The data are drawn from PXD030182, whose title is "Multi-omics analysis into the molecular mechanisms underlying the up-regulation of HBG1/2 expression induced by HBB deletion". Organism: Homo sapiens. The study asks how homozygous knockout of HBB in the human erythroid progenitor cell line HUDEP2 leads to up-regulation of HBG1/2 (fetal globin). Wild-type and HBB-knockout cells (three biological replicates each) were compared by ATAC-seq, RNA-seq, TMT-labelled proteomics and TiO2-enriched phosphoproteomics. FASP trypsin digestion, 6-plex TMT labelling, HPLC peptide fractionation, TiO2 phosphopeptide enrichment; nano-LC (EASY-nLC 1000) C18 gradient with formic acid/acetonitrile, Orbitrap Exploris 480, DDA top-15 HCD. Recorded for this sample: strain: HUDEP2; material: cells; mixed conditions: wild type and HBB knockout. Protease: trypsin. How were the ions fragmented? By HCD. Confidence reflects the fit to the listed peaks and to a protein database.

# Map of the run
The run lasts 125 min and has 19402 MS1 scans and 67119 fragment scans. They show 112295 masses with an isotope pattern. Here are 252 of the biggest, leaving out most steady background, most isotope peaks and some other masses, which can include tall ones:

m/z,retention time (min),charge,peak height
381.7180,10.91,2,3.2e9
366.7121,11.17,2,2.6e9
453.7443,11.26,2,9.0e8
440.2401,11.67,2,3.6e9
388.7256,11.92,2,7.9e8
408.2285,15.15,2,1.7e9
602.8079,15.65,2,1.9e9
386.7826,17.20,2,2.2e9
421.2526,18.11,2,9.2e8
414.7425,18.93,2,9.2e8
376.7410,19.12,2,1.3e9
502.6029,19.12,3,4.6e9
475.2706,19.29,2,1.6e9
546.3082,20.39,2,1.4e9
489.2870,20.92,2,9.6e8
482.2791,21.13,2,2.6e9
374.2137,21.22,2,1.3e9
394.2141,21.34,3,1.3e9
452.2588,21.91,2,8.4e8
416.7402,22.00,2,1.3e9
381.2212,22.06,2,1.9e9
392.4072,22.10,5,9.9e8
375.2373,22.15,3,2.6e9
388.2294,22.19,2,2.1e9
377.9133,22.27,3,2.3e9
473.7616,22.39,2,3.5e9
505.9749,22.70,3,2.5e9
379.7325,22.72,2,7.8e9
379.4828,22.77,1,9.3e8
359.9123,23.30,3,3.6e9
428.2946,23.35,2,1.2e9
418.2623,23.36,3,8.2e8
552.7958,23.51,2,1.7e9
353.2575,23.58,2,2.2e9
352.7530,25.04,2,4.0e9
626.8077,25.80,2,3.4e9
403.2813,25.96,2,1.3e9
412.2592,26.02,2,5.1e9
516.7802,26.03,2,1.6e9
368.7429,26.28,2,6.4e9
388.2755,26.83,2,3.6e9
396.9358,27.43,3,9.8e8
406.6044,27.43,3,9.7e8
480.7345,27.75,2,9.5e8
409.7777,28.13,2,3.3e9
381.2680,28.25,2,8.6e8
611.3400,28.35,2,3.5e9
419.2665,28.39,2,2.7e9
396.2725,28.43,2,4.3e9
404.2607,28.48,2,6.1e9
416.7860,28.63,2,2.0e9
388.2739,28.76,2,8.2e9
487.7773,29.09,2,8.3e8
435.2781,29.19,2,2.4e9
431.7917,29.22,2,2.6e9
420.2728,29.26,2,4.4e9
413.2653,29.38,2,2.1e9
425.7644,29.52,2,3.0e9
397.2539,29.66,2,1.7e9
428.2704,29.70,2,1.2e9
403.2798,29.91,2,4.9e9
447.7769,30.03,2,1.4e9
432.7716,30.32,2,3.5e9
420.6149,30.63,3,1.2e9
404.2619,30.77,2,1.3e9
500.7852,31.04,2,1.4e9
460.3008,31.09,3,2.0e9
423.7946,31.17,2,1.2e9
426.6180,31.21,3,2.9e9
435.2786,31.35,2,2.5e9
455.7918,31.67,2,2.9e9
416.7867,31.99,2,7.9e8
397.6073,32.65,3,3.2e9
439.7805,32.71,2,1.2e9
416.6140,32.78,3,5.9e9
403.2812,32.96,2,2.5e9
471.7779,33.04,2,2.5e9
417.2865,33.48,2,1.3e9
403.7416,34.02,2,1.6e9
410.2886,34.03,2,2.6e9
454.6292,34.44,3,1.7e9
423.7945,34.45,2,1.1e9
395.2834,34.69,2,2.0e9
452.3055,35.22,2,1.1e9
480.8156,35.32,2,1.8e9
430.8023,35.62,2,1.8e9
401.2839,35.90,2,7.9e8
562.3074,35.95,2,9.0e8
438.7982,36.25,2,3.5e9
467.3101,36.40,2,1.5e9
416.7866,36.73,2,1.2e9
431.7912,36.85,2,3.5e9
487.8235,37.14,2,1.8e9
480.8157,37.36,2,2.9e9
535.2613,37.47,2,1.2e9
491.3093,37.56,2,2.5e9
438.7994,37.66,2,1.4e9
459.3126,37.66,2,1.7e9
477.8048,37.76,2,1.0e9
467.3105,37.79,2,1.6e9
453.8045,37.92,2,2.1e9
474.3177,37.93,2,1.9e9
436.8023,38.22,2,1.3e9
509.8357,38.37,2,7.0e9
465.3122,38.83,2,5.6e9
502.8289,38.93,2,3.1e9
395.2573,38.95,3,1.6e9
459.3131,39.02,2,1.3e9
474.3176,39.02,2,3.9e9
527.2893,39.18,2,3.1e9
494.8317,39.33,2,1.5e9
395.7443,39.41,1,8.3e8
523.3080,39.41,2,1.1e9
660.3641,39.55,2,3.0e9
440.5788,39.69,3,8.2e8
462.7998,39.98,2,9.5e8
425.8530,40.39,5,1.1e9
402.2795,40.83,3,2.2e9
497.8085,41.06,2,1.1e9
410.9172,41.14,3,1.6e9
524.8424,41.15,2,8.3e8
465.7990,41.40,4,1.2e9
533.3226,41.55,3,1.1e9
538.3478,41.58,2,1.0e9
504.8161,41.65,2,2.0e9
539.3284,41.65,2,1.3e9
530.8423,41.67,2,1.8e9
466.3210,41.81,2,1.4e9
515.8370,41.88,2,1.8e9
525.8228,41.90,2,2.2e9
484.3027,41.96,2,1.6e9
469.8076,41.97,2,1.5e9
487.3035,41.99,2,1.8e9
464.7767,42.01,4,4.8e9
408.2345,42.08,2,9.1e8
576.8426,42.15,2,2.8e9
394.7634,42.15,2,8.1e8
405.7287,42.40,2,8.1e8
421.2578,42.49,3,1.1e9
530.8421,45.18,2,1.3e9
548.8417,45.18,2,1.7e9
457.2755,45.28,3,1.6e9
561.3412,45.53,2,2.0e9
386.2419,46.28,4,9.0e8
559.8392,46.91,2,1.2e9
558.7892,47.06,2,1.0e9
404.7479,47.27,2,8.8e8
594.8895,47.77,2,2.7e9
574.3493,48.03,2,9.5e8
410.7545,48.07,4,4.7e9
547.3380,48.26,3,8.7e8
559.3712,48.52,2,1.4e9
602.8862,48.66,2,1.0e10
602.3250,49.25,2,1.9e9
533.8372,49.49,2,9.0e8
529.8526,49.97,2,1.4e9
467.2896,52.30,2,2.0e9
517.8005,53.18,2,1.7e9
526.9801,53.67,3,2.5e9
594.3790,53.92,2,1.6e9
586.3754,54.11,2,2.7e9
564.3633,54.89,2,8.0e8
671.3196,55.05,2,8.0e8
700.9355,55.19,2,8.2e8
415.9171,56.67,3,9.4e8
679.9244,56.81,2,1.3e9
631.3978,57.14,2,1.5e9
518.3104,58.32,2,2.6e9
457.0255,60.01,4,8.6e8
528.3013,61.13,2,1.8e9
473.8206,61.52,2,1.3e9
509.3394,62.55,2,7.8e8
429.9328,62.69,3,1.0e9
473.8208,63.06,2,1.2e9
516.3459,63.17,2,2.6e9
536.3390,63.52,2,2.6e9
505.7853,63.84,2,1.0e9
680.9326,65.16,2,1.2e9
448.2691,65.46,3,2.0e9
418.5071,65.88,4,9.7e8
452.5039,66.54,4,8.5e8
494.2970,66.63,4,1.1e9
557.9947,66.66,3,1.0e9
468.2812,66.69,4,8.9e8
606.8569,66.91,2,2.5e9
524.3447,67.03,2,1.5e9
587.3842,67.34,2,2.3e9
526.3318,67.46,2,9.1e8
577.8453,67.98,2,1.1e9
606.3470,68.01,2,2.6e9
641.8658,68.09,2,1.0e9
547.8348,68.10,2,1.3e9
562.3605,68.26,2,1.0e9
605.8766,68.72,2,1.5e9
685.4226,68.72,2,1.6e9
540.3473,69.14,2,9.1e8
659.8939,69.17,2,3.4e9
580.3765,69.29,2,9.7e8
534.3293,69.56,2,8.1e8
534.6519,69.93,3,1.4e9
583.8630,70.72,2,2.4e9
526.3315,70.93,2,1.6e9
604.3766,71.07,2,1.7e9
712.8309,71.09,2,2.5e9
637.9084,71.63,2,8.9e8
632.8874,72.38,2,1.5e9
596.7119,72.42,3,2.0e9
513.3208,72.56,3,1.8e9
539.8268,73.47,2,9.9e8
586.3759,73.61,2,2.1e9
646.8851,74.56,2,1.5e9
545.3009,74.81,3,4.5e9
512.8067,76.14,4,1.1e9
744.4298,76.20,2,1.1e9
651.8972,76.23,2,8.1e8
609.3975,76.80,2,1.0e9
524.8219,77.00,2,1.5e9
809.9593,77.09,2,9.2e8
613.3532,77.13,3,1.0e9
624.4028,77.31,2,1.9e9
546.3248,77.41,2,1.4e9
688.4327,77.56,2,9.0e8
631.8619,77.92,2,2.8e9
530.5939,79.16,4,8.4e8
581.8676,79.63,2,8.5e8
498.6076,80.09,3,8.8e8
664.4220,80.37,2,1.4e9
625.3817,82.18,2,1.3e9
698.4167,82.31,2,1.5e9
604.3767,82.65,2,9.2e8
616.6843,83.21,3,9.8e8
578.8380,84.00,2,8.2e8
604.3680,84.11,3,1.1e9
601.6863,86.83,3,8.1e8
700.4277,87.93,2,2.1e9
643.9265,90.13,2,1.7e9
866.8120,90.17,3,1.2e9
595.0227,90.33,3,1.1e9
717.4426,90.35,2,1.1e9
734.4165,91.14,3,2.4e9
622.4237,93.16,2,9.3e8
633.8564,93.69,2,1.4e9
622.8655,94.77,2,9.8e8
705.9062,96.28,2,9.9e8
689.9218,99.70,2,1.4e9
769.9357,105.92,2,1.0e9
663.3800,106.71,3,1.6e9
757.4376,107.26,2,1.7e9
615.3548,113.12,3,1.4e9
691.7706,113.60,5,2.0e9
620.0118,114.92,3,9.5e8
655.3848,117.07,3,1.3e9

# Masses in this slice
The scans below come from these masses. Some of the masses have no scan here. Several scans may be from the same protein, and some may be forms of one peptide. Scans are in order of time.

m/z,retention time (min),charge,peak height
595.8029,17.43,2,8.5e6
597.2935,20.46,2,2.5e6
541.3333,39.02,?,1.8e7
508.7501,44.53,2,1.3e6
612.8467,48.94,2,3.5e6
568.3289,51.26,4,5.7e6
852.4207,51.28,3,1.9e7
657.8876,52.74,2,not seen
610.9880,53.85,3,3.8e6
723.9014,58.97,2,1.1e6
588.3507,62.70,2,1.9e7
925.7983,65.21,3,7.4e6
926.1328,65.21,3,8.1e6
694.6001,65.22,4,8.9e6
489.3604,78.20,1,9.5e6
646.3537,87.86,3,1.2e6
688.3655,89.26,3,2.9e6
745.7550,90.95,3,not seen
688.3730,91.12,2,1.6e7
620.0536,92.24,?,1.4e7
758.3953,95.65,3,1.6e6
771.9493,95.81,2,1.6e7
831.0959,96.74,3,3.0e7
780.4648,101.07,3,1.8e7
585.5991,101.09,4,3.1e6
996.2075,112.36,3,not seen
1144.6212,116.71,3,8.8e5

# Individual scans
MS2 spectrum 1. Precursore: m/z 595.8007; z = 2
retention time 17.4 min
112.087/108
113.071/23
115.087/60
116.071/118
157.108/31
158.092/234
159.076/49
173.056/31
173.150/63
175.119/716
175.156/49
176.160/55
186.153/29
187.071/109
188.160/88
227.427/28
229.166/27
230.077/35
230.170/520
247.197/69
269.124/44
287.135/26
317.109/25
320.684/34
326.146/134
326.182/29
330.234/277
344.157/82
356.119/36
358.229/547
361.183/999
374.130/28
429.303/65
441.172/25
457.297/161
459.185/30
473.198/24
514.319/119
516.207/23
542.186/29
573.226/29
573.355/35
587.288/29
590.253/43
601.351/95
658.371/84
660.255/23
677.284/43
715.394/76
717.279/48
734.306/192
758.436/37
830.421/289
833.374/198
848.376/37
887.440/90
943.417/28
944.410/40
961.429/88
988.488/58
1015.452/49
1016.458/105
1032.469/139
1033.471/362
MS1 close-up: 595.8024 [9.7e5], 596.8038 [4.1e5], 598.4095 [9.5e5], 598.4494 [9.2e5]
Peptide matches:
1. (tmt)-QVGSGGDGER - firm, 99%
From: Acyl-CoA-binding domain-containing protein 5 (ACBD5, Q5T8D3)
What each peak is: 361.183 = y3 | 175.119 = y1 | 358.229 = b1 | 230.170 = whole tag | 830.421 = b7 | 330.234 = a1 | 158.092 = y1-NH3 | 833.374 = y9 | 734.306 = y8 | 457.297 = b2 | 514.319 = b3 | 187.071 = internal GE | 112.087 = immonium R-NH3 | 601.351 = b4 | 887.440 = b8 | 658.371 = b5 | 344.157 = y3-NH3 | 715.394 = b6 | 429.303 = a2 | 159.076 = internal GE-CO | 717.279 = y8-NH3 | 677.284 = y7 | 590.253 = y6 | 573.355 = a4 | 230.077 = internal GGD | 157.108 = y1-H2O | 173.056 = internal GD | 459.185 = y4-NH3 | 573.226 = y6-NH3 | 587.288 = precursor-NH3++ | 287.135 = y2-NH3 | 317.109 = internal SGGD | 516.207 = y5-NH3 | 660.255 = y7-NH3

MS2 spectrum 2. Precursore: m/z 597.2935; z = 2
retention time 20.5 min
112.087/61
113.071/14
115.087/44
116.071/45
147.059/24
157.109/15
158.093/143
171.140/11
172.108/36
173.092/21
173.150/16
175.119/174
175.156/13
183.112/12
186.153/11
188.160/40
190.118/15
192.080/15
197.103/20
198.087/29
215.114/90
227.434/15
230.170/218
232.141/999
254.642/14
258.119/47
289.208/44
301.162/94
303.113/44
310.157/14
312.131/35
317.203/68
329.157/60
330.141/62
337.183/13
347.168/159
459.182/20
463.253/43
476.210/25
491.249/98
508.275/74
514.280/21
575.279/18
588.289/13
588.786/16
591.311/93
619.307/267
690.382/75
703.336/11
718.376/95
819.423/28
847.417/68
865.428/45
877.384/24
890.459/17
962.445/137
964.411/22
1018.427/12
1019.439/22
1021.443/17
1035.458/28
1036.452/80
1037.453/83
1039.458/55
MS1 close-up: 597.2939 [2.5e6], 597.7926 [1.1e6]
Peptide matches:
1. [+229.1629]-SC[+71.0371]QVEN[+0.9840]GR - good, 90%
From: Muscleblind-like protein 1 (MBNL1, Q9NR56) (or a close relative)
What each peak is: 232.141 = y2 | 619.307 = b3 | 230.170 = whole tag | 175.119 = y1 | 347.168 = y3 | 158.093 = y1-NH3 | 962.445 = b6 | 491.249 = b2 | 718.376 = b4 | 591.311 = a3 | 215.114 = y2-NH3 | 690.382 = a4 | 317.203 = b1 | 847.417 = b5 | 330.141 = y3-NH3 | 112.087 = immonium R-NH3 | 329.157 = y3-H2O | 289.208 = a1 | 303.113 = internal C[+71.0371]Q | 463.253 = a2 | 819.423 = a5 | 476.210 = y4 | 877.384 = y7 | 459.182 = y4-NH3 | 575.279 = y5 | 588.786 = precursor-H2O++ 13C | 157.109 = y1-H2O | 588.289 = precursor-H2O++ | 703.336 = y6

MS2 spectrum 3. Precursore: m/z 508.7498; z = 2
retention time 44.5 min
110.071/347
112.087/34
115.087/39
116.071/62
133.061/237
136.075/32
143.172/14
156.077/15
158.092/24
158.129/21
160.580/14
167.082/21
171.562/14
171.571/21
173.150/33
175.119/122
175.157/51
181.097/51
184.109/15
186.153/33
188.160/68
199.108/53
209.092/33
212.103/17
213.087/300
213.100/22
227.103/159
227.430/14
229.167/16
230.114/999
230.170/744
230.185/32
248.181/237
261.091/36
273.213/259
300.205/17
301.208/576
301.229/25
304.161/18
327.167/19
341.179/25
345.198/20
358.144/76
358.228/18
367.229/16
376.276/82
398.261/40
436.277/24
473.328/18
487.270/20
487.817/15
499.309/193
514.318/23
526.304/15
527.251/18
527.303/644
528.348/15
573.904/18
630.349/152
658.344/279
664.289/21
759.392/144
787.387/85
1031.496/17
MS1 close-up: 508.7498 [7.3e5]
Peptide matches:
1. (tmt)-APEMEPN - firm, 98%
From: Bcl-2-binding component 3, isoforms 1/2 (BBC3, Q9BXH1)
What each peak is: 230.114 = y2 | 230.170 = whole tag | 527.303 = b3 | 301.208 = b1 | 213.087 = y2-NH3 | 658.344 = b4 | 273.213 = a1 | 133.061 = y1 | 499.309 = a3 | 227.103 = internal PE | 630.349 = a4 | 759.392 = a5 | 787.387 = b5 | 358.144 = internal PEM | 199.108 = internal PE-CO | 398.261 = b2 | 261.091 = internal EM | 209.092 = internal PE-H2O | 212.103 = y2-H2O

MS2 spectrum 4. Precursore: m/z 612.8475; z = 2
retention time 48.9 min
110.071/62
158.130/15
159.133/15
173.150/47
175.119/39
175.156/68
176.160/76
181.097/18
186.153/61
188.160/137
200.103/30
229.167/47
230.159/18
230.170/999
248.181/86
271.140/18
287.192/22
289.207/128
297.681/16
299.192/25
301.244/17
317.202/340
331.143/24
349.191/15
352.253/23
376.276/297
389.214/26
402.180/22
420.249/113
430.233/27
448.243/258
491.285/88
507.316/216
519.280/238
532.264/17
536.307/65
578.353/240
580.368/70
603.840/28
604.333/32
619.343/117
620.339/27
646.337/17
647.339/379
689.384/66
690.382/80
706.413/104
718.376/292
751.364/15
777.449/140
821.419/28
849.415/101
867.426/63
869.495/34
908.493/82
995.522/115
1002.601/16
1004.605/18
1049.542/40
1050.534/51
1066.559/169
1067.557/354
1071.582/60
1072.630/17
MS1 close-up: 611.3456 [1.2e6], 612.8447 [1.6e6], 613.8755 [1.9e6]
Peptide matches:
1. (tmt)-SMAQAMK(tmt) - firm, 99%
From: Charged multivesicular body protein 2a (CHMP2A, O43633)
What each peak is: 230.170 = whole tag | 647.339 = b4 | 317.202 = b1 | 376.276 = y1 | 718.376 = b5 | 448.243 = b2 | 578.353 = y3 | 519.280 = b3 | 507.316 = y2 | 777.449 = y5 | 289.207 = a1 | 619.343 = a4 | 420.249 = a2 | 706.413 = y4 | 849.415 = b6 | 491.285 = a3 | 908.493 = y6 | 690.382 = a5 | 689.384 = y4-NH3 | 604.333 = precursor-NH3++ | 200.103 = internal AQ | 603.840 = precursor-H2O++ | 821.419 = a6 | 430.233 = b2-H2O | 331.143 = internal MAQ | 402.180 = internal MAQA | 271.140 = internal AQA

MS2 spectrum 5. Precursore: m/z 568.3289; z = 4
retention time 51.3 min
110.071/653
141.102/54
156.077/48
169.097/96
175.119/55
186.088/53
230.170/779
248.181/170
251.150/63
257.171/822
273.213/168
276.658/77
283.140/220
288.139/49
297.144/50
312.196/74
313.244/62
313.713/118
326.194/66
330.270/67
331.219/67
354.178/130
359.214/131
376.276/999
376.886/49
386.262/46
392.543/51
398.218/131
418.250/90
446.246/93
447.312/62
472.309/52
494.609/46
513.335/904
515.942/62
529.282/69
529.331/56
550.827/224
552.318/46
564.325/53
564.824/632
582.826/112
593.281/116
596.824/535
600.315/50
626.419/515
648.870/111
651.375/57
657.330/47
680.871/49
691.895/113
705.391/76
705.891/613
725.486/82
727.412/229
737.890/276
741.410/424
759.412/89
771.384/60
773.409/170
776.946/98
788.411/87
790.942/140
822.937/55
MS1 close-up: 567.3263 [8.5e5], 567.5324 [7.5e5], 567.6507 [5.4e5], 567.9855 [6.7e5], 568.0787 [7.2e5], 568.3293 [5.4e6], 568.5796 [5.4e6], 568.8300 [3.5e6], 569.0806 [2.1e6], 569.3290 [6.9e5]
Peptide matches:
1. (tmt)-ESM(ox)AGNK(tmt)PANAVLHK(tmt) - firm, 99%
From: Chromodomain-helicase-DNA-binding protein 4 (CHD4, Q14839)
What each peak is: 376.276 = y1 | 513.335 = y2 | 257.171 = y2++ | 230.170 = whole tag | 110.071 = immonium H | 596.824 = b7++ | 626.419 = y3 | 737.890 = b10++ | 283.140 = internal PAN | 773.409 = b11++ | 359.214 = b1 | 354.178 = internal PANA | 313.713 = y3++ | 593.281 = b3 | 169.097 = internal PA | 446.246 = b2 | 418.250 = a2 | 725.486 = y4 | 529.282 = b3-CH4SO | 331.219 = a1 | 251.150 = internal LH | 771.384 = b6-CH4SO | 529.331 = internal GNK(tmt) | 822.937 = b12++ | 141.102 = internal PA-CO | 186.088 = internal AN | 472.309 = internal NK(tmt) | 600.315 = b4-CH4SO | 680.871 = b9++

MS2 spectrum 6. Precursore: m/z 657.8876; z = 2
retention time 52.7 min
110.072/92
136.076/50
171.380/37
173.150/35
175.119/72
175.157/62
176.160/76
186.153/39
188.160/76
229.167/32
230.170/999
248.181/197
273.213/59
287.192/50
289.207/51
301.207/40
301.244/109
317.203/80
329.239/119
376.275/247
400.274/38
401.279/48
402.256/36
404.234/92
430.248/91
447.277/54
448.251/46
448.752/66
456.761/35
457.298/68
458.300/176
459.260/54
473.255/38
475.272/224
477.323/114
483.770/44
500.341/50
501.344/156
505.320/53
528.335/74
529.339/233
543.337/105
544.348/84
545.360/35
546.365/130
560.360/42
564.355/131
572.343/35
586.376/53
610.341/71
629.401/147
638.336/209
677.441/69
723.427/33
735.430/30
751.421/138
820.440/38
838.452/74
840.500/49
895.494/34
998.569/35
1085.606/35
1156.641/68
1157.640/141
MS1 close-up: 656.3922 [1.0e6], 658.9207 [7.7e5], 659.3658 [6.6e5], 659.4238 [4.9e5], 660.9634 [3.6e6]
Peptide matches:
1. (tmt)-SSAYLSTK(tmt) - firm, 99%
From: Perilipin-2 (PLIN2, Q99541)
What each peak is: 230.170 = whole tag | 376.275 = y1 | 475.272 = b3 | 638.336 = b4 | 751.421 = b5 | 564.355 = y3 | 477.323 = y2 | 404.234 = b2 | 317.203 = b1 | 838.452 = b6 | 610.341 = a4 | 677.441 = y4 | 447.277 = a3 | 289.207 = a1 | 136.076 = immonium Y | 840.500 = y5 | 820.440 = b6-H2O | 998.569 = y7 | 723.427 = a5

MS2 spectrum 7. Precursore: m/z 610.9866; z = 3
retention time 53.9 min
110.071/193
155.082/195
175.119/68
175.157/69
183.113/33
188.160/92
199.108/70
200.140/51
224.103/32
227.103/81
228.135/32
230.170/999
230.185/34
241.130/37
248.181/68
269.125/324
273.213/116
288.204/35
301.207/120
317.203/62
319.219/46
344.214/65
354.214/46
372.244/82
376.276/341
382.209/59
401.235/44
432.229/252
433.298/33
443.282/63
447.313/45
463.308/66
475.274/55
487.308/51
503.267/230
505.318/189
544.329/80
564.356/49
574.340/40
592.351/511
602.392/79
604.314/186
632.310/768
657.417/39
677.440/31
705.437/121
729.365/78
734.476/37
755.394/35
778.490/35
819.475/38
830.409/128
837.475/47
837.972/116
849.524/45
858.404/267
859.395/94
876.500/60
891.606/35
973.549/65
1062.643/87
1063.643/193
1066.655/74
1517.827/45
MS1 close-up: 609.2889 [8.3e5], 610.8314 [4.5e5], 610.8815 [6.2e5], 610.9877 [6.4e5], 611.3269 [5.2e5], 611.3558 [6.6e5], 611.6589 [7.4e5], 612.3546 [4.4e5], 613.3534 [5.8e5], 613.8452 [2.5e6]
Peptide matches:
1. (tmt)-SDAEPEPGNLSEK(tmt) - firm, 99%
From: Signal-induced proliferation-associated protein 1 (SIPA1, Q96FS4)
What each peak is: 230.170 = whole tag | 632.310 = b4 | 592.351 = y3 | 376.276 = y1 | 269.125 = internal PGN | 858.404 = b6 | 432.229 = b2 | 503.267 = b3 | 155.082 = internal PG | 505.318 = y2 | 604.314 = a4 | 830.409 = a6 | 705.437 = y4 | 227.103 = internal EP | 729.365 = b5 | 199.108 = internal EP-CO | 344.214 = y4-H2O++ | 973.549 = y7 | 317.203 = b1 | 876.500 = y6 | 382.209 = internal PGNL | 475.274 = a3 | 487.308 = y2-H2O | 200.140 = internal NL-CO | 401.235 = y5-H2O++ | 574.340 = y3-H2O | 819.475 = y5 | 228.135 = internal NL

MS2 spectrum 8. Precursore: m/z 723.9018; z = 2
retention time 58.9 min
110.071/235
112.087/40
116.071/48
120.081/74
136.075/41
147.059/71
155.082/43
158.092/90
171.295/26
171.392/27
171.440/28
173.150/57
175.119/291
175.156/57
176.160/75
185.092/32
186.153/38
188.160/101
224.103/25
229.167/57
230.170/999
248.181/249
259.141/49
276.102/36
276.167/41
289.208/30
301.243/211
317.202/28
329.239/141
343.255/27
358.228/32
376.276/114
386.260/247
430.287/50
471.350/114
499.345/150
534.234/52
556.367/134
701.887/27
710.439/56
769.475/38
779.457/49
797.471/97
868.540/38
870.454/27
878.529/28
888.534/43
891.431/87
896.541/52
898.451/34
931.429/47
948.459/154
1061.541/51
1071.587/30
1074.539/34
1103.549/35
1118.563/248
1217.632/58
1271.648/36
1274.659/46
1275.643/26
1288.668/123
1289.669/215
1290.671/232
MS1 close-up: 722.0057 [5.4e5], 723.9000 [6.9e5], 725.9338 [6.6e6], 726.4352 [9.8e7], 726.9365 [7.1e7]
Peptide matches:
1. [+229.1629]-VGIGPGSVC[+71.0371]TTR - good, 90%
From: GMP reductase 2 (GMPR2, Q9P2T1)
What each peak is: 230.170 = whole tag | 175.119 = y1 | 1118.563 = y11 | 386.260 = b2 | 301.243 = a1 | 948.459 = y9 | 499.345 = b3 | 329.239 = b1 | 556.367 = b4 | 471.350 = a3 | 797.471 = b7 | 158.092 = y1-NH3 | 891.431 = y8 | 710.439 = b6 | 896.541 = b8 | 534.234 = y4-NH3 | 1061.541 = y10 | 259.141 = y2-NH3 | 779.457 = b7-H2O | 931.429 = y9-NH3 | 276.167 = y2 | 112.087 = immonium R-NH3 | 769.475 = a7 | 868.540 = a8 | 878.529 = b8-H2O

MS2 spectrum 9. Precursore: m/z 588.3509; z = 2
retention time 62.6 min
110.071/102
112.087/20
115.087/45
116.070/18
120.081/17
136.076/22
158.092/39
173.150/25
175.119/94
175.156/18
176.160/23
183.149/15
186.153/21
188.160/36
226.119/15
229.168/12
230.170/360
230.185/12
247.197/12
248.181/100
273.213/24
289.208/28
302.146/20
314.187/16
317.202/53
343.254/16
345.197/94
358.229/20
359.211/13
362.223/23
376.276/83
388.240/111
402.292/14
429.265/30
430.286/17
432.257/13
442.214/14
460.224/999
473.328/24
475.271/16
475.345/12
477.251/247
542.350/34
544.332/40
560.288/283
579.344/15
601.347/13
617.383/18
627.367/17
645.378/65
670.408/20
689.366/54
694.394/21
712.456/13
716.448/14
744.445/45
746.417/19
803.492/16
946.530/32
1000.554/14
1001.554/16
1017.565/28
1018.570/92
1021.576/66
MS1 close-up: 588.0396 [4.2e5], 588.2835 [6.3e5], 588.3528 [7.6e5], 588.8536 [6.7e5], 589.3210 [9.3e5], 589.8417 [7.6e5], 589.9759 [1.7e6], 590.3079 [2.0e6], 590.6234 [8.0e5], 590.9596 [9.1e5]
Peptide matches:
1. (tmt)-SINTVLGSR - fair, 80%
From: Perilipin-2 (PLIN2, Q99541), if the peptide is right
What each peak is: 230.170 = whole tag | 175.119 = y1 | 645.378 = b4 | 317.202 = b1 | 744.445 = b5 | 544.332 = b3 | 158.092 = y1-NH3 | 289.208 = a1 | 112.087 = immonium R-NH3 | 302.146 = y3-NH3 | 746.417 = y7 | 617.383 = a4 | 627.367 = b4-H2O | 430.286 = b2 | 579.344 = precursor-H2O++ | 402.292 = a2 | 716.448 = a5 | 432.257 = y4

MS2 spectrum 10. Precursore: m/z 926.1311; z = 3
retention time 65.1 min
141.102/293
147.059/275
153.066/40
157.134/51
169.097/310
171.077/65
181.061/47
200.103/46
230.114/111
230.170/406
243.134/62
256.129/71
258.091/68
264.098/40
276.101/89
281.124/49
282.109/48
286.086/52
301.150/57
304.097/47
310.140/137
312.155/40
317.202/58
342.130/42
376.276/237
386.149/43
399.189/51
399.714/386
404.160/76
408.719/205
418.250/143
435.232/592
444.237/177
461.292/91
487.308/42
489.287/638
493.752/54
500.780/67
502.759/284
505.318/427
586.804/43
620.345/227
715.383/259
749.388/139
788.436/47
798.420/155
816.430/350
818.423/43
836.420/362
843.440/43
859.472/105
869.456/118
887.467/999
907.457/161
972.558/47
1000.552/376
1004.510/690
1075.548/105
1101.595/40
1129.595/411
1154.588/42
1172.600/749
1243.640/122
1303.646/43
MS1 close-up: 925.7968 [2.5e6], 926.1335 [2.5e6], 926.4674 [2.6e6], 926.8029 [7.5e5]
Peptide matches:
1. [+229.1629]-STAPETAIEC[+71.0371]TQAPAPASEDEK[+229.1629] picked at isotope +1 - good, 90%
From: Chromodomain-helicase-DNA-binding protein 4 (CHD4, Q14839)
What each peak is: 887.467 = b7 | 1172.600 = y9 | 1004.510 = y7 | 489.287 = b3 | 505.318 = y2 | 1129.595 = b9 | 230.170 = whole tag | 1000.552 = b8 | 836.420 = y5 | 816.430 = b6 | 169.097 = internal AP | 141.102 = internal AP-CO | 502.759 = y7++ | 715.383 = b5 | 376.276 = y1 | 620.345 = y3 | 907.457 = y6 | 798.420 = b6-H2O | 418.250 = b2 | 749.388 = y4 | 1243.640 = y10 | 869.456 = b7-H2O | 230.114 = internal TQ | 859.472 = a7 | 1075.548 = y8 | 461.292 = a3 | 276.101 = internal C[+71.0371]T | 404.160 = internal C[+71.0371]TQ | 256.129 = internal PAS | 258.091 = internal C[+71.0371]T-H2O | 243.134 = internal IE | 317.202 = b1 | 301.150 = internal TQA | 493.752 = y7-H2O++ | 286.086 = internal EC[+71.0371]-H2O | 399.189 = internal TAPE | 304.097 = internal EC[+71.0371] | 788.436 = a6 | 972.558 = a8 | 200.103 = internal QA | 586.804 = y9++ | 1303.646 = b10 | 386.149 = internal C[+71.0371]TQ-H2O | 487.308 = y2-H2O | 1154.588 = y9-H2O | 1101.595 = a9

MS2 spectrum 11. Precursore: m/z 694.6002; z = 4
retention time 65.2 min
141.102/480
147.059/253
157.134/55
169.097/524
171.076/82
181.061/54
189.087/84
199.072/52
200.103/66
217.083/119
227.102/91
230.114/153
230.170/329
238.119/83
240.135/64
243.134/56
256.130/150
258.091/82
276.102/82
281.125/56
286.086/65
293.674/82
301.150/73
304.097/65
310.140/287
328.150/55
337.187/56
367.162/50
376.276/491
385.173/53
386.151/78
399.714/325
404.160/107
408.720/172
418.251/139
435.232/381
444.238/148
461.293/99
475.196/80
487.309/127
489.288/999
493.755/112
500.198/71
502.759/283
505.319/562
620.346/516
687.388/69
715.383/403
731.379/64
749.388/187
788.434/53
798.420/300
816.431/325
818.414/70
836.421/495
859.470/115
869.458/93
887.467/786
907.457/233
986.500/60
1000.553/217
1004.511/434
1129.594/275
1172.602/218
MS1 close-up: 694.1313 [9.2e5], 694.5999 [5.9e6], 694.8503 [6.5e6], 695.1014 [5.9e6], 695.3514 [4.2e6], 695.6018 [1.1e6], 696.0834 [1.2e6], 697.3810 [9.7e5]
Peptide matches:
1. [+229.1629]-STAPETAIEC[+71.0371]TQAPAPASEDEK[+229.1629] - good, 90%
From: Chromodomain-helicase-DNA-binding protein 4 (CHD4, Q14839)
What each peak is: 489.288 = b3 | 887.467 = b7 | 505.319 = y2 | 169.097 = internal AP | 620.346 = y3 | 836.421 = y5 | 376.276 = y1 | 141.102 = internal AP-CO | 1004.511 = y7 | 715.383 = b5 | 230.170 = whole tag | 816.431 = b6 | 798.420 = b6-H2O | 310.140 = internal PET-H2O | 502.759 = y7++ | 1129.594 = b9 | 907.457 = y6 | 1172.602 = y9 | 1000.553 = b8 | 749.388 = y4 | 230.114 = internal TQ | 256.130 = internal PAS | 418.251 = b2 | 487.309 = y2-H2O | 217.083 = internal SE | 859.470 = a7 | 493.755 = y7-H2O++ | 404.160 = internal C[+71.0371]TQ | 461.293 = a3 | 869.458 = b7-H2O | 227.102 = internal PE | 189.087 = internal SE-CO | 238.119 = internal PAS-H2O | 258.091 = internal C[+71.0371]T-H2O | 276.102 = internal C[+71.0371]T | 475.196 = internal C[+71.0371]TQA | 386.151 = internal C[+71.0371]TQ-H2O | 301.150 = internal TQA | 500.198 = internal PASED | 818.414 = y5-H2O | 687.388 = a5 | 200.103 = internal QA | 304.097 = internal EC[+71.0371] | 286.086 = internal EC[+71.0371]-H2O | 240.135 = internal APA | 731.379 = y4-H2O | 986.500 = y7-H2O | 243.134 = internal IE | 337.187 = internal APAP | 328.150 = internal PET | 788.434 = a6 | 385.173 = internal PASE | 199.072 = internal SE-H2O

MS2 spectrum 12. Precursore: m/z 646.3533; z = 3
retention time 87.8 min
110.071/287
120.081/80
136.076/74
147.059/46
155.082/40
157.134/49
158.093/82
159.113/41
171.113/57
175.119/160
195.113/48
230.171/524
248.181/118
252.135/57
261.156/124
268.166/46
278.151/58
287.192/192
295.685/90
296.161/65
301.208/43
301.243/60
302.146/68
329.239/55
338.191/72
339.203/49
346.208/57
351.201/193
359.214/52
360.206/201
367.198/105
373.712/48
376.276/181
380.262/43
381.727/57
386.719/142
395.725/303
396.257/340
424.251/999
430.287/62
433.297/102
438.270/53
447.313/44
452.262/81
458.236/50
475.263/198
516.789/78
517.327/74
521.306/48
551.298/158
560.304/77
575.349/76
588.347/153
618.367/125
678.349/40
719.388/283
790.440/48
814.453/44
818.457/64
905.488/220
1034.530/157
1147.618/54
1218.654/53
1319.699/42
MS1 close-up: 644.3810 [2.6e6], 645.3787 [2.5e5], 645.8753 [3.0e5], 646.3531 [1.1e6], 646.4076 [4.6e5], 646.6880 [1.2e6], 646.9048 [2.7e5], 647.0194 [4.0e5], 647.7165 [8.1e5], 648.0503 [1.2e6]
Peptide matches:
1. (tmt)-GHPPTALESVMLGVGSR - firm, 99%
From: Mitochondrial glycine transporter (SLC25A38, Q96DW6)
What each peak is: 424.251 = b2 | 230.171 = whole tag | 396.257 = a2 | 395.725 = b6++ | 110.071 = immonium H | 719.388 = y7 | 905.488 = y9 | 360.206 = b5++ | 475.263 = y5 | 351.201 = b5-H2O++ | 287.192 = b1 | 175.119 = y1 | 551.298 = b9-H2O++ | 1034.530 = y10 | 588.347 = y6 | 386.719 = b6-H2O++ | 261.156 = b3++ | 367.198 = internal PPTA | 158.093 = y1-NH3 | 452.262 = b7++ | 516.789 = b8++ | 560.304 = b9++ | 302.146 = y3-NH3 | 296.161 = internal PPT | 818.457 = y8 | 278.151 = internal PPT-H2O | 171.113 = internal LG | 1147.618 = y11 | 458.236 = y5-NH3 | 195.113 = internal PP | 521.306 = b3 | 790.440 = b6 | 1319.699 = y13

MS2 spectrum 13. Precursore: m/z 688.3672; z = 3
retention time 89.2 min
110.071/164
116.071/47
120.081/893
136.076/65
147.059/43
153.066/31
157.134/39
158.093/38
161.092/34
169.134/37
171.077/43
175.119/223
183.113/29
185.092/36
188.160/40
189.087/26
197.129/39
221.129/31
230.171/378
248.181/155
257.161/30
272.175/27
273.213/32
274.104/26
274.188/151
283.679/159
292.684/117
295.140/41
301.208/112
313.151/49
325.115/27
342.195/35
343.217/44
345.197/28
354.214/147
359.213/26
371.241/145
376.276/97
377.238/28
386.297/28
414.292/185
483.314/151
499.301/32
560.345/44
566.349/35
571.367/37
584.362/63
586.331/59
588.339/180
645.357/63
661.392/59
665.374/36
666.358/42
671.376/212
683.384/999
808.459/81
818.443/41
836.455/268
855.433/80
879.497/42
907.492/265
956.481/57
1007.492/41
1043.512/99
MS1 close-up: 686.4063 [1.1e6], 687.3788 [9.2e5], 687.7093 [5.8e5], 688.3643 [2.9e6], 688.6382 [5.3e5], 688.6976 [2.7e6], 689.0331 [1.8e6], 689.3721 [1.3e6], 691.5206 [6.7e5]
Peptide matches:
1. [+229.1629]-ALC[+71.0371]TFALSTGDPSQPVR - good, 90%
From: Inosine triphosphate pyrophosphatase (ITPA, Q9BY32)
What each peak is: 683.384 = y6 | 120.081 = immonium F | 230.171 = whole tag | 836.455 = b5 | 907.492 = b6 | 175.119 = y1 | 671.376 = b4-H2O | 414.292 = b2 | 588.339 = b3 | 274.188 = y2 | 354.214 = y3-NH3 | 371.241 = y3 | 301.208 = b1 | 1043.512 = y10 | 808.459 = a5 | 855.433 = y8 | 586.331 = y5 | 956.481 = y9 | 313.151 = internal PSQ | 560.345 = a3 | 171.077 = internal ST-H2O | 879.497 = a6 | 666.358 = y6-NH3 | 818.443 = b5-H2O | 295.140 = internal PSQ-H2O | 197.129 = internal PV | 158.093 = y1-NH3 | 169.134 = internal PV-CO | 665.374 = y6-H2O | 185.092 = internal PS | 342.195 = y6++ | 161.092 = internal ST-CO | 273.213 = a1 | 499.301 = y4 | 257.161 = y2-NH3 | 386.297 = a2 | 189.087 = internal ST | 274.104 = internal TGD

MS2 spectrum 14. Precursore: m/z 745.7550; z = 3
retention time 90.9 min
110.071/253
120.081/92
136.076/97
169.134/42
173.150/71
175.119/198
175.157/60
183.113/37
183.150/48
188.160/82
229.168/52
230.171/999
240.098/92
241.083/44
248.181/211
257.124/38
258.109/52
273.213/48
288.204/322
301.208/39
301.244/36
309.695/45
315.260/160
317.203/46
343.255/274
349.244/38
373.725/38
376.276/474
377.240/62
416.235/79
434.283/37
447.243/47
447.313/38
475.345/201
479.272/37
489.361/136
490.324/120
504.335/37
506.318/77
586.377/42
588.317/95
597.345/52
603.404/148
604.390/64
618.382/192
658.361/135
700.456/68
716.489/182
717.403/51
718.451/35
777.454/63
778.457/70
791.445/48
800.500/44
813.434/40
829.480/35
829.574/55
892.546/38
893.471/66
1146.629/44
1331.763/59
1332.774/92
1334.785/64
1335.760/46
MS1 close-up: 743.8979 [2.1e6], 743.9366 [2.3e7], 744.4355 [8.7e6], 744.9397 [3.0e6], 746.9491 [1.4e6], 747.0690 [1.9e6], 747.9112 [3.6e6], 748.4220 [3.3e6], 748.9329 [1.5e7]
Peptide matches:
1. (tmt)-FLQQM(ox)QQEQIIQVK(tmt) - firm, 99%
From: Eukaryotic translation initiation factor 2D (EIF2D, P41214)
What each peak is: 230.171 = whole tag | 376.276 = y1 | 475.345 = y2 | 618.382 = b3 | 716.489 = y4 | 603.404 = y3 | 490.324 = b2 | 120.081 = immonium F | 893.471 = b5 | 377.240 = b1 | 829.574 = y5 | 586.377 = y3-NH3 | 349.244 = a1 | 829.480 = b5-CH4SO

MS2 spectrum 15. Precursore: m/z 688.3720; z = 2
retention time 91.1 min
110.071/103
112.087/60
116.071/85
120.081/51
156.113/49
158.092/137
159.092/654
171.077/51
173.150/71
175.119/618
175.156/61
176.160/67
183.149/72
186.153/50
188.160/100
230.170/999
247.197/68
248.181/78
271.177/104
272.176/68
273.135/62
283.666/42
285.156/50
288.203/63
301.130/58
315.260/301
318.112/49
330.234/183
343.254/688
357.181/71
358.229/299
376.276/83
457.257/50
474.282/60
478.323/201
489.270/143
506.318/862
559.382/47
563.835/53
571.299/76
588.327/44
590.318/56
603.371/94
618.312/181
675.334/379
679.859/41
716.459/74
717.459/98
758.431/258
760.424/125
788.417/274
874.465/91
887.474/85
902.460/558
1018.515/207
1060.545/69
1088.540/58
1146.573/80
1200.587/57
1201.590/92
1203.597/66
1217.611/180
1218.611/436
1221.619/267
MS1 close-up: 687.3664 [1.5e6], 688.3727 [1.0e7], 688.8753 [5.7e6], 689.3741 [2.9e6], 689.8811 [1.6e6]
Peptide matches:
1. (tmt)-QMEGLNWLR - firm, 99%
From: Chromodomain-helicase-DNA-binding protein 4 (CHD4, Q14839)
What each peak is: 230.170 = whole tag | 159.092 = immonium W | 175.119 = y1 | 902.460 = b6 | 675.334 = b4 | 358.229 = b1 | 788.417 = b5 | 758.431 = y6 | 1018.515 = y8 | 330.234 = a1 | 618.312 = b3 | 489.270 = b2 | 158.092 = y1-NH3 | 760.424 = a5 | 271.177 = y2-NH3 | 874.465 = a6 | 887.474 = y7 | 571.299 = y4-NH3 | 1060.545 = a7 | 288.203 = y2 | 273.135 = internal NW-CO | 112.087 = immonium R-NH3 | 474.282 = y3 | 1088.540 = b7 | 301.130 = internal NW | 590.318 = a3 | 457.257 = y3-NH3 | 285.156 = internal GLN | 318.112 = internal MEG | 588.327 = y4 | 679.859 = precursor-NH3++

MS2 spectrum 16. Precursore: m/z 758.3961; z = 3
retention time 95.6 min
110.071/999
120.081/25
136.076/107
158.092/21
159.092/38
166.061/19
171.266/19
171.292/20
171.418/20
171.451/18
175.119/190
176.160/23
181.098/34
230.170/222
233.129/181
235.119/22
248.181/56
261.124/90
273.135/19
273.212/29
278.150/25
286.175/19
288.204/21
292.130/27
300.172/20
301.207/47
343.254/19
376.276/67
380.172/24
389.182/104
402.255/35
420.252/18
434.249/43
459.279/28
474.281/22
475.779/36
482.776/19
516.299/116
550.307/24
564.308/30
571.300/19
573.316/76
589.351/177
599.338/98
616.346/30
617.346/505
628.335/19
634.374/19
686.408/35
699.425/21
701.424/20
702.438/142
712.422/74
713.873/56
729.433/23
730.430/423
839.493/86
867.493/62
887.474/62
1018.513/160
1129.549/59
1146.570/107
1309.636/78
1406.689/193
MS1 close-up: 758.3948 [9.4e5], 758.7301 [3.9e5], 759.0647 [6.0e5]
Relative to scan 15, this peptide measures about 897.44 Da heavier. Shared peaks include that scan's y1, y2, y3, y7 and y8.
Peptide matches:
1. (tmt)-ATGGTLHPYQMEGLNWLR - firm, 99%
From: Chromodomain-helicase-DNA-binding protein 4 (CHD4, Q14839)
What each peak is: 110.071 = immonium H | 617.346 = b5 | 730.430 = b6 | 230.170 = whole tag | 1406.689 = y11 | 175.119 = y1 | 233.129 = internal PY-CO | 589.351 = a5 | 1018.513 = y8 | 702.438 = a6 | 516.299 = b4 | 1146.570 = y9 | 136.076 = immonium Y | 389.182 = internal PYQ | 599.338 = b5-H2O | 261.124 = internal PY | 839.493 = a7 | 1309.636 = y10 | 712.422 = b6-H2O | 867.493 = b7 | 887.474 = y7 | 1129.549 = y9-NH3 | 301.207 = b1 | 434.249 = b7++ | 159.092 = immonium W | 402.255 = b2 | 564.308 = b9++ | 273.212 = a1 | 459.279 = b3 | 292.130 = internal YQ | 474.281 = y3 | 235.119 = internal HP | 288.204 = y2 | 158.092 = y1-NH3 | 300.172 = internal WL | 571.300 = y4-NH3 | 482.776 = b8++ | 628.335 = b10++

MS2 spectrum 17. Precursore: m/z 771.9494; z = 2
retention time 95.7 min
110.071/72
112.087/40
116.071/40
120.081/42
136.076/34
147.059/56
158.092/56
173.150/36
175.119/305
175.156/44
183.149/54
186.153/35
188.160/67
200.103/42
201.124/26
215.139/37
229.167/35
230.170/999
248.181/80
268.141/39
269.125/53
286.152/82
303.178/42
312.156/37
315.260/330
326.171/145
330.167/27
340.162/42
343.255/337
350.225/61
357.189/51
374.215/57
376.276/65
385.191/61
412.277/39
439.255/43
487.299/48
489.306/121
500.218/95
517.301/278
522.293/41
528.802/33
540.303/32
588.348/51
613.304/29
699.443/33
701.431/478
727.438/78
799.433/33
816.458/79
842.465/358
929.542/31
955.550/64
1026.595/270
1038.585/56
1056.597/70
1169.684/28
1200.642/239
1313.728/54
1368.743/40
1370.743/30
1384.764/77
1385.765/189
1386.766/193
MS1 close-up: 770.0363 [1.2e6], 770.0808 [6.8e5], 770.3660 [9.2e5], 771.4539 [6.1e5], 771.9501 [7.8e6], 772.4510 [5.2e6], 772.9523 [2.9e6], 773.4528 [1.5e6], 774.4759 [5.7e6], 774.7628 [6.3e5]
Peptide matches:
1. [+229.1629]-IC[+71.0371]PIDITLAQR - good, 90%
From: Eukaryotic translation initiation factor 2D (EIF2D, P41214)
What each peak is: 230.170 = whole tag | 701.431 = y6 | 842.465 = b5 | 343.255 = b1 | 315.260 = a1 | 175.119 = y1 | 517.301 = b2 | 1026.595 = y9 | 1200.642 = y10 | 326.171 = internal PID | 489.306 = a2 | 500.218 = internal C[+71.0371]PID | 286.152 = y2-NH3 | 816.458 = y7 | 727.438 = b4 | 1056.597 = b7 | 955.550 = b6 | 385.191 = internal C[+71.0371]PI | 374.215 = y3 | 1038.585 = b7-H2O | 158.092 = y1-NH3 | 588.348 = y5 | 357.189 = y3-NH3 | 487.299 = y4 | 439.255 = internal PIDI | 200.103 = internal AQ | 303.178 = y2 | 112.087 = immonium R-NH3 | 215.139 = internal IT | 312.156 = internal DIT-H2O | 799.433 = y7-NH3 | 699.443 = a4 | 540.303 = internal PIDIT | 929.542 = y8 | 1169.684 = b8 | 330.167 = internal DIT

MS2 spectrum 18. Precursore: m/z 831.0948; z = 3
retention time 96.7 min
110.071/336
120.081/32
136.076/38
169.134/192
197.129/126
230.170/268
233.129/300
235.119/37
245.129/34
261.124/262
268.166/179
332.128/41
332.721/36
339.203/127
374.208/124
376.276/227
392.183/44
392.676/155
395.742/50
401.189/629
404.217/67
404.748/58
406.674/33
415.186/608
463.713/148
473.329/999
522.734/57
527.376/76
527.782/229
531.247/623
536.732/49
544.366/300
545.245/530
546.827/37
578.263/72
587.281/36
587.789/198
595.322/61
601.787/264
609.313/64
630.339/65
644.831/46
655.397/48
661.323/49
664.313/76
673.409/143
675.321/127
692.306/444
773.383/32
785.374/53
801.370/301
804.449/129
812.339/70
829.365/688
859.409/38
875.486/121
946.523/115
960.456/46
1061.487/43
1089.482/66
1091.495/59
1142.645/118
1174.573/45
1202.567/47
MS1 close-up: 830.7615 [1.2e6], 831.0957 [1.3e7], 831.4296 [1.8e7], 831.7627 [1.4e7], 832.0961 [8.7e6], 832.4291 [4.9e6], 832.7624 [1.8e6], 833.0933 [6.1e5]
Peptide matches:
1. [+229.1629]-C[+71.0371]C[+71.0371]NHPYLFPVAAMEAPK[+229.1629] - good, 90%
From: Chromodomain-helicase-DNA-binding protein 4 (CHD4, Q14839)
What each peak is: 473.329 = y2 | 829.365 = b4 | 415.186 = b4++ | 545.245 = b6++ | 692.306 = b3 | 110.071 = immonium H | 801.370 = a4 | 233.129 = internal PY-CO | 544.366 = y3 | 230.170 = whole tag | 601.787 = b7++ | 261.124 = internal PY | 376.276 = y1 | 169.134 = internal PV-CO | 268.166 = internal PVA | 463.713 = b5++ | 673.409 = y4 | 804.449 = y5 | 339.203 = internal PVAA | 675.321 = b8++ | 197.129 = internal PV | 374.208 = internal PYL | 875.486 = y6 | 1142.645 = y9 | 946.523 = y7 | 664.313 = a3 | 578.263 = b2 | 812.339 = b4-NH3 | 404.217 = b1 | 1089.482 = b6 | 536.732 = b6-NH3++ | 655.397 = y4-H2O | 1202.567 = b7 | 1174.573 = a7 | 1061.487 = a6 | 332.128 = internal AME | 136.076 = immonium Y | 235.119 = internal HP | 245.129 = internal FP | 406.674 = b4-NH3++ | 120.081 = immonium F | 773.383 = b10++

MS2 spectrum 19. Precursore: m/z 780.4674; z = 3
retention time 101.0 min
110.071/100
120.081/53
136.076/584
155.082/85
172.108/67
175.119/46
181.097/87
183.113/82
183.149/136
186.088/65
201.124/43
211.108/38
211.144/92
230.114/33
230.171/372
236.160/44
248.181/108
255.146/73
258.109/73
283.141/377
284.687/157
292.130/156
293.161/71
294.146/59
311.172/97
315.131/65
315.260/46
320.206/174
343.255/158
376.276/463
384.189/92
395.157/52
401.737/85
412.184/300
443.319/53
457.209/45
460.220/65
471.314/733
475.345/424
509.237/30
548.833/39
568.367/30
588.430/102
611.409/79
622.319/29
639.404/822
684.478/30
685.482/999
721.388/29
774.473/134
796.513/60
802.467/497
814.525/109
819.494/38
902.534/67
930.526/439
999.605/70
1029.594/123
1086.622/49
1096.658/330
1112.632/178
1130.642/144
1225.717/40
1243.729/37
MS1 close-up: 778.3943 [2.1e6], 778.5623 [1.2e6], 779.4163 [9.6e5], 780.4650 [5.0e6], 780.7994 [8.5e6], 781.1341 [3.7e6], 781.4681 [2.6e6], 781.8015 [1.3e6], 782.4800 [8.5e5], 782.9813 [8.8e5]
Peptide matches:
1. (tmt)-LQPAYQVTLPGQEPIVK(tmt) - firm, 99%
From: Eukaryotic translation initiation factor 2D (EIF2D, P41214)
What each peak is: 685.482 = y4 | 639.404 = b4 | 471.314 = b2 | 136.076 = immonium Y | 802.467 = b5 | 376.276 = y1 | 930.526 = b6 | 475.345 = y2 | 283.141 = internal PGQ | 230.171 = whole tag | 1096.658 = y8 | 412.184 = internal PGQE | 1112.632 = b8-H2O | 343.255 = b1 | 292.130 = internal YQ | 1130.642 = b8 | 183.149 = internal LP-CO | 774.473 = a5 | 1029.594 = b7 | 814.525 = y5 | 588.430 = y3 | 211.144 = internal LP | 155.082 = internal PG | 183.113 = internal VT-H2O | 611.409 = a4 | 258.109 = internal QE | 999.605 = y7 | 902.534 = a6 | 315.131 = internal GQE | 186.088 = internal GQ | 460.220 = internal QPAY | 796.513 = y5-H2O | 443.319 = a2 | 315.260 = a1 | 201.124 = internal VT | 1225.717 = b9-H2O | 548.833 = y8++ | 1243.729 = b9 | 230.114 = internal QE-CO | 568.367 = b3 | 509.237 = internal PGQEP | 622.319 = internal PGQEPI

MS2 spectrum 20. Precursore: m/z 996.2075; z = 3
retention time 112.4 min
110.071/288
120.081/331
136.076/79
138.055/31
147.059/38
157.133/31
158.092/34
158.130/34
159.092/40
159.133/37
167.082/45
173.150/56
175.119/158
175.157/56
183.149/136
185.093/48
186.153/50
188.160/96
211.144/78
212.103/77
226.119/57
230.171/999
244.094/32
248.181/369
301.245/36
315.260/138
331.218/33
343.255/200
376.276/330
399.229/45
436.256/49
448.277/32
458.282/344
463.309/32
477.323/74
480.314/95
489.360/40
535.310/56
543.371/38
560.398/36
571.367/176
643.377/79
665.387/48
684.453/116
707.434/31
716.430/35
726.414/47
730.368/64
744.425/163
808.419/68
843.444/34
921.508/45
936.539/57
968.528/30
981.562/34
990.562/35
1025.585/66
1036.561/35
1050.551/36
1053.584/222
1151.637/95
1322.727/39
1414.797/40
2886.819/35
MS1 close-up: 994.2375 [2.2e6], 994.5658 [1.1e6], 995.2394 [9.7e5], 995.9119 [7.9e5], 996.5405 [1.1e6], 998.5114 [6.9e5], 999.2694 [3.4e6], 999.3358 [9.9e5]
Peptide matches:
1. (tmt)-LHYTPPLQSPIIDNDPLLGQSPWR - good, 90%
From: Protein lin-9 homolog (LIN9, Q5TKA1)
What each peak is: 230.171 = whole tag | 110.071 = immonium H | 1053.584 = y9 | 343.255 = b1 | 744.425 = b4 | 175.119 = y1 | 315.260 = a1 | 480.314 = b2 | 643.377 = b3 | 136.076 = immonium Y | 730.368 = y6 | 436.256 = internal PPLQ | 726.414 = b4-H2O | 159.092 = immonium W | 716.430 = a4 | 1036.561 = y9-NH3 | 158.092 = y1-NH3 | 843.444 = y7

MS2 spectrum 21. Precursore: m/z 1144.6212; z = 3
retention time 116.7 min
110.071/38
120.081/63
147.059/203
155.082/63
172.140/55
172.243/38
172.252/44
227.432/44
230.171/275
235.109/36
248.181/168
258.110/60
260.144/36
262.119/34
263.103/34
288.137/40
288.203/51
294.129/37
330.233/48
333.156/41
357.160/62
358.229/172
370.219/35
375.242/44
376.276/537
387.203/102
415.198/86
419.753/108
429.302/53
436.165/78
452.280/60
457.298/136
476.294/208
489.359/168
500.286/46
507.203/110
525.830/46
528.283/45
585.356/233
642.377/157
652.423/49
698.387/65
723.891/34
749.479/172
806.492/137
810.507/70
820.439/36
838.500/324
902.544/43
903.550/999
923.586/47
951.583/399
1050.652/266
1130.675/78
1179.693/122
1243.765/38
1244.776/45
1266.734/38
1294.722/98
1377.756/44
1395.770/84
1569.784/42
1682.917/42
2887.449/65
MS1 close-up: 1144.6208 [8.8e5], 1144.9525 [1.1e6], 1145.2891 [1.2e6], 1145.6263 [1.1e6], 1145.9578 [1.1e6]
Peptide matches:
1. [+229.1629]-QVQGPVLVEDTC[+71.0371]LC[+71.0371]FNALGGLPGPYIK[+229.1629] - good, 90%
From: Inosine triphosphate pyrophosphatase (ITPA, Q9BY32)
What each peak is: 903.550 = y6 | 376.276 = y1 | 951.583 = b7 | 838.500 = b6 | 230.171 = whole tag | 1050.652 = b8 | 585.356 = b3 | 358.229 = b1 | 749.479 = y4 | 489.359 = y2 | 642.377 = b4 | 806.492 = y5 | 457.298 = b2 | 1179.693 = b9 | 507.203 = internal C[+71.0371]FNA | 1294.722 = b10 | 415.198 = internal PGPY | 1395.770 = b11 | 436.165 = internal C[+71.0371]FN | 1130.675 = y9 | 810.507 = a6 | 120.081 = immonium F | 155.082 = internal GP | 452.280 = y6++ | 429.302 = a2 | 652.423 = y3 | 330.233 = a1 | 923.586 = a7 | 1244.776 = y10 13C | 528.283 = internal PGPYI | 1377.756 = b11-H2O | 375.242 = y4++ | 333.156 = internal FNA | 288.137 = internal C[+71.0371]L | 1266.734 = a10 | 1243.765 = y10 | 260.144 = internal C[+71.0371]L-CO | 262.119 = internal FN

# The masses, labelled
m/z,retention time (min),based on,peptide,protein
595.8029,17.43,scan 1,(tmt)-QVGSGGDGER,ACBD5
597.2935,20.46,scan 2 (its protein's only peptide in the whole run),[+229.1629]-SC[+71.0371]QVEN[+0.9840]GR,MBNL1 (or a close relative) (rests on one peptide)
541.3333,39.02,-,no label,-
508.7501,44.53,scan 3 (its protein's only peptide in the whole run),(tmt)-APEMEPN,BBC3 (rests on one peptide)
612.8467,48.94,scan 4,(tmt)-SMAQAMK(tmt),CHMP2A
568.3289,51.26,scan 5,(tmt)-ESM(ox)AGNK(tmt)PANAVLHK(tmt),CHD4
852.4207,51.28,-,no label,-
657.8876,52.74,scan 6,(tmt)-SSAYLSTK(tmt),PLIN2
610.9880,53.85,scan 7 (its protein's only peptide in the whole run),(tmt)-SDAEPEPGNLSEK(tmt),SIPA1 (rests on one peptide)
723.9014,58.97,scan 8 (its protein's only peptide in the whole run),[+229.1629]-VGIGPGSVC[+71.0371]TTR,GMPR2 (rests on one peptide)
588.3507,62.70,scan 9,(tmt)-SINTVLGSR (uncertain),"PLIN2, if the peptide is right"
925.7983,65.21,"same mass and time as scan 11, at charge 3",[+229.1629]-STAPETAIEC[+71.0371]TQAPAPASEDEK[+229.1629],CHD4
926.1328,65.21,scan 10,[+229.1629]-STAPETAIEC[+71.0371]TQAPAPASEDEK[+229.1629] picked at isotope +1,CHD4
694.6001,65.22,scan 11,[+229.1629]-STAPETAIEC[+71.0371]TQAPAPASEDEK[+229.1629],CHD4
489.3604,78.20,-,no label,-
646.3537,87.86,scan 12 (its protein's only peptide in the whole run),(tmt)-GHPPTALESVMLGVGSR,SLC25A38 (rests on one peptide)
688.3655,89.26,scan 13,[+229.1629]-ALC[+71.0371]TFALSTGDPSQPVR,ITPA
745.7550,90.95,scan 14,(tmt)-FLQQM(ox)QQEQIIQVK(tmt),EIF2D
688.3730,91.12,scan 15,(tmt)-QMEGLNWLR,CHD4
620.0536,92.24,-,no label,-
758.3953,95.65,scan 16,(tmt)-ATGGTLHPYQMEGLNWLR,CHD4
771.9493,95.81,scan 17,[+229.1629]-IC[+71.0371]PIDITLAQR,EIF2D
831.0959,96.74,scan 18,[+229.1629]-C[+71.0371]C[+71.0371]NHPYLFPVAAMEAPK[+229.1629],CHD4
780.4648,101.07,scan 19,(tmt)-LQPAYQVTLPGQEPIVK(tmt),EIF2D
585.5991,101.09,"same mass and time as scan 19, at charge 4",(tmt)-LQPAYQVTLPGQEPIVK(tmt),EIF2D
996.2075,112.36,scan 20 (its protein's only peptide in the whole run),(tmt)-LHYTPPLQSPIIDNDPLLGQSPWR,LIN9 (rests on one peptide)
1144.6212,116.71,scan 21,[+229.1629]-QVQGPVLVEDTC[+71.0371]LC[+71.0371]FNALGGLPGPYIK[+229.1629],ITPA

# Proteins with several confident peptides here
- Scans 5, 10, 11, 15, 16 and 18: 5 peptides of Chromodomain-helicase-DNA-binding protein 4 (CHD4, Q14839). These scans cover residues 721-738, 1018-1034, 1585-1606 and 1838-1852 of its 1912 residues.
- Scans 13 and 21: 2 peptides of Inosine triphosphate pyrophosphatase (ITPA, Q9BY32). These scans cover residues 63-89 and 114-130 of its 194 residues.
- Scans 14, 17 and 19: 3 peptides of Eukaryotic translation initiation factor 2D (EIF2D, P41214). These scans cover residues 320-333, 468-484 and 488-498 of its 584 residues.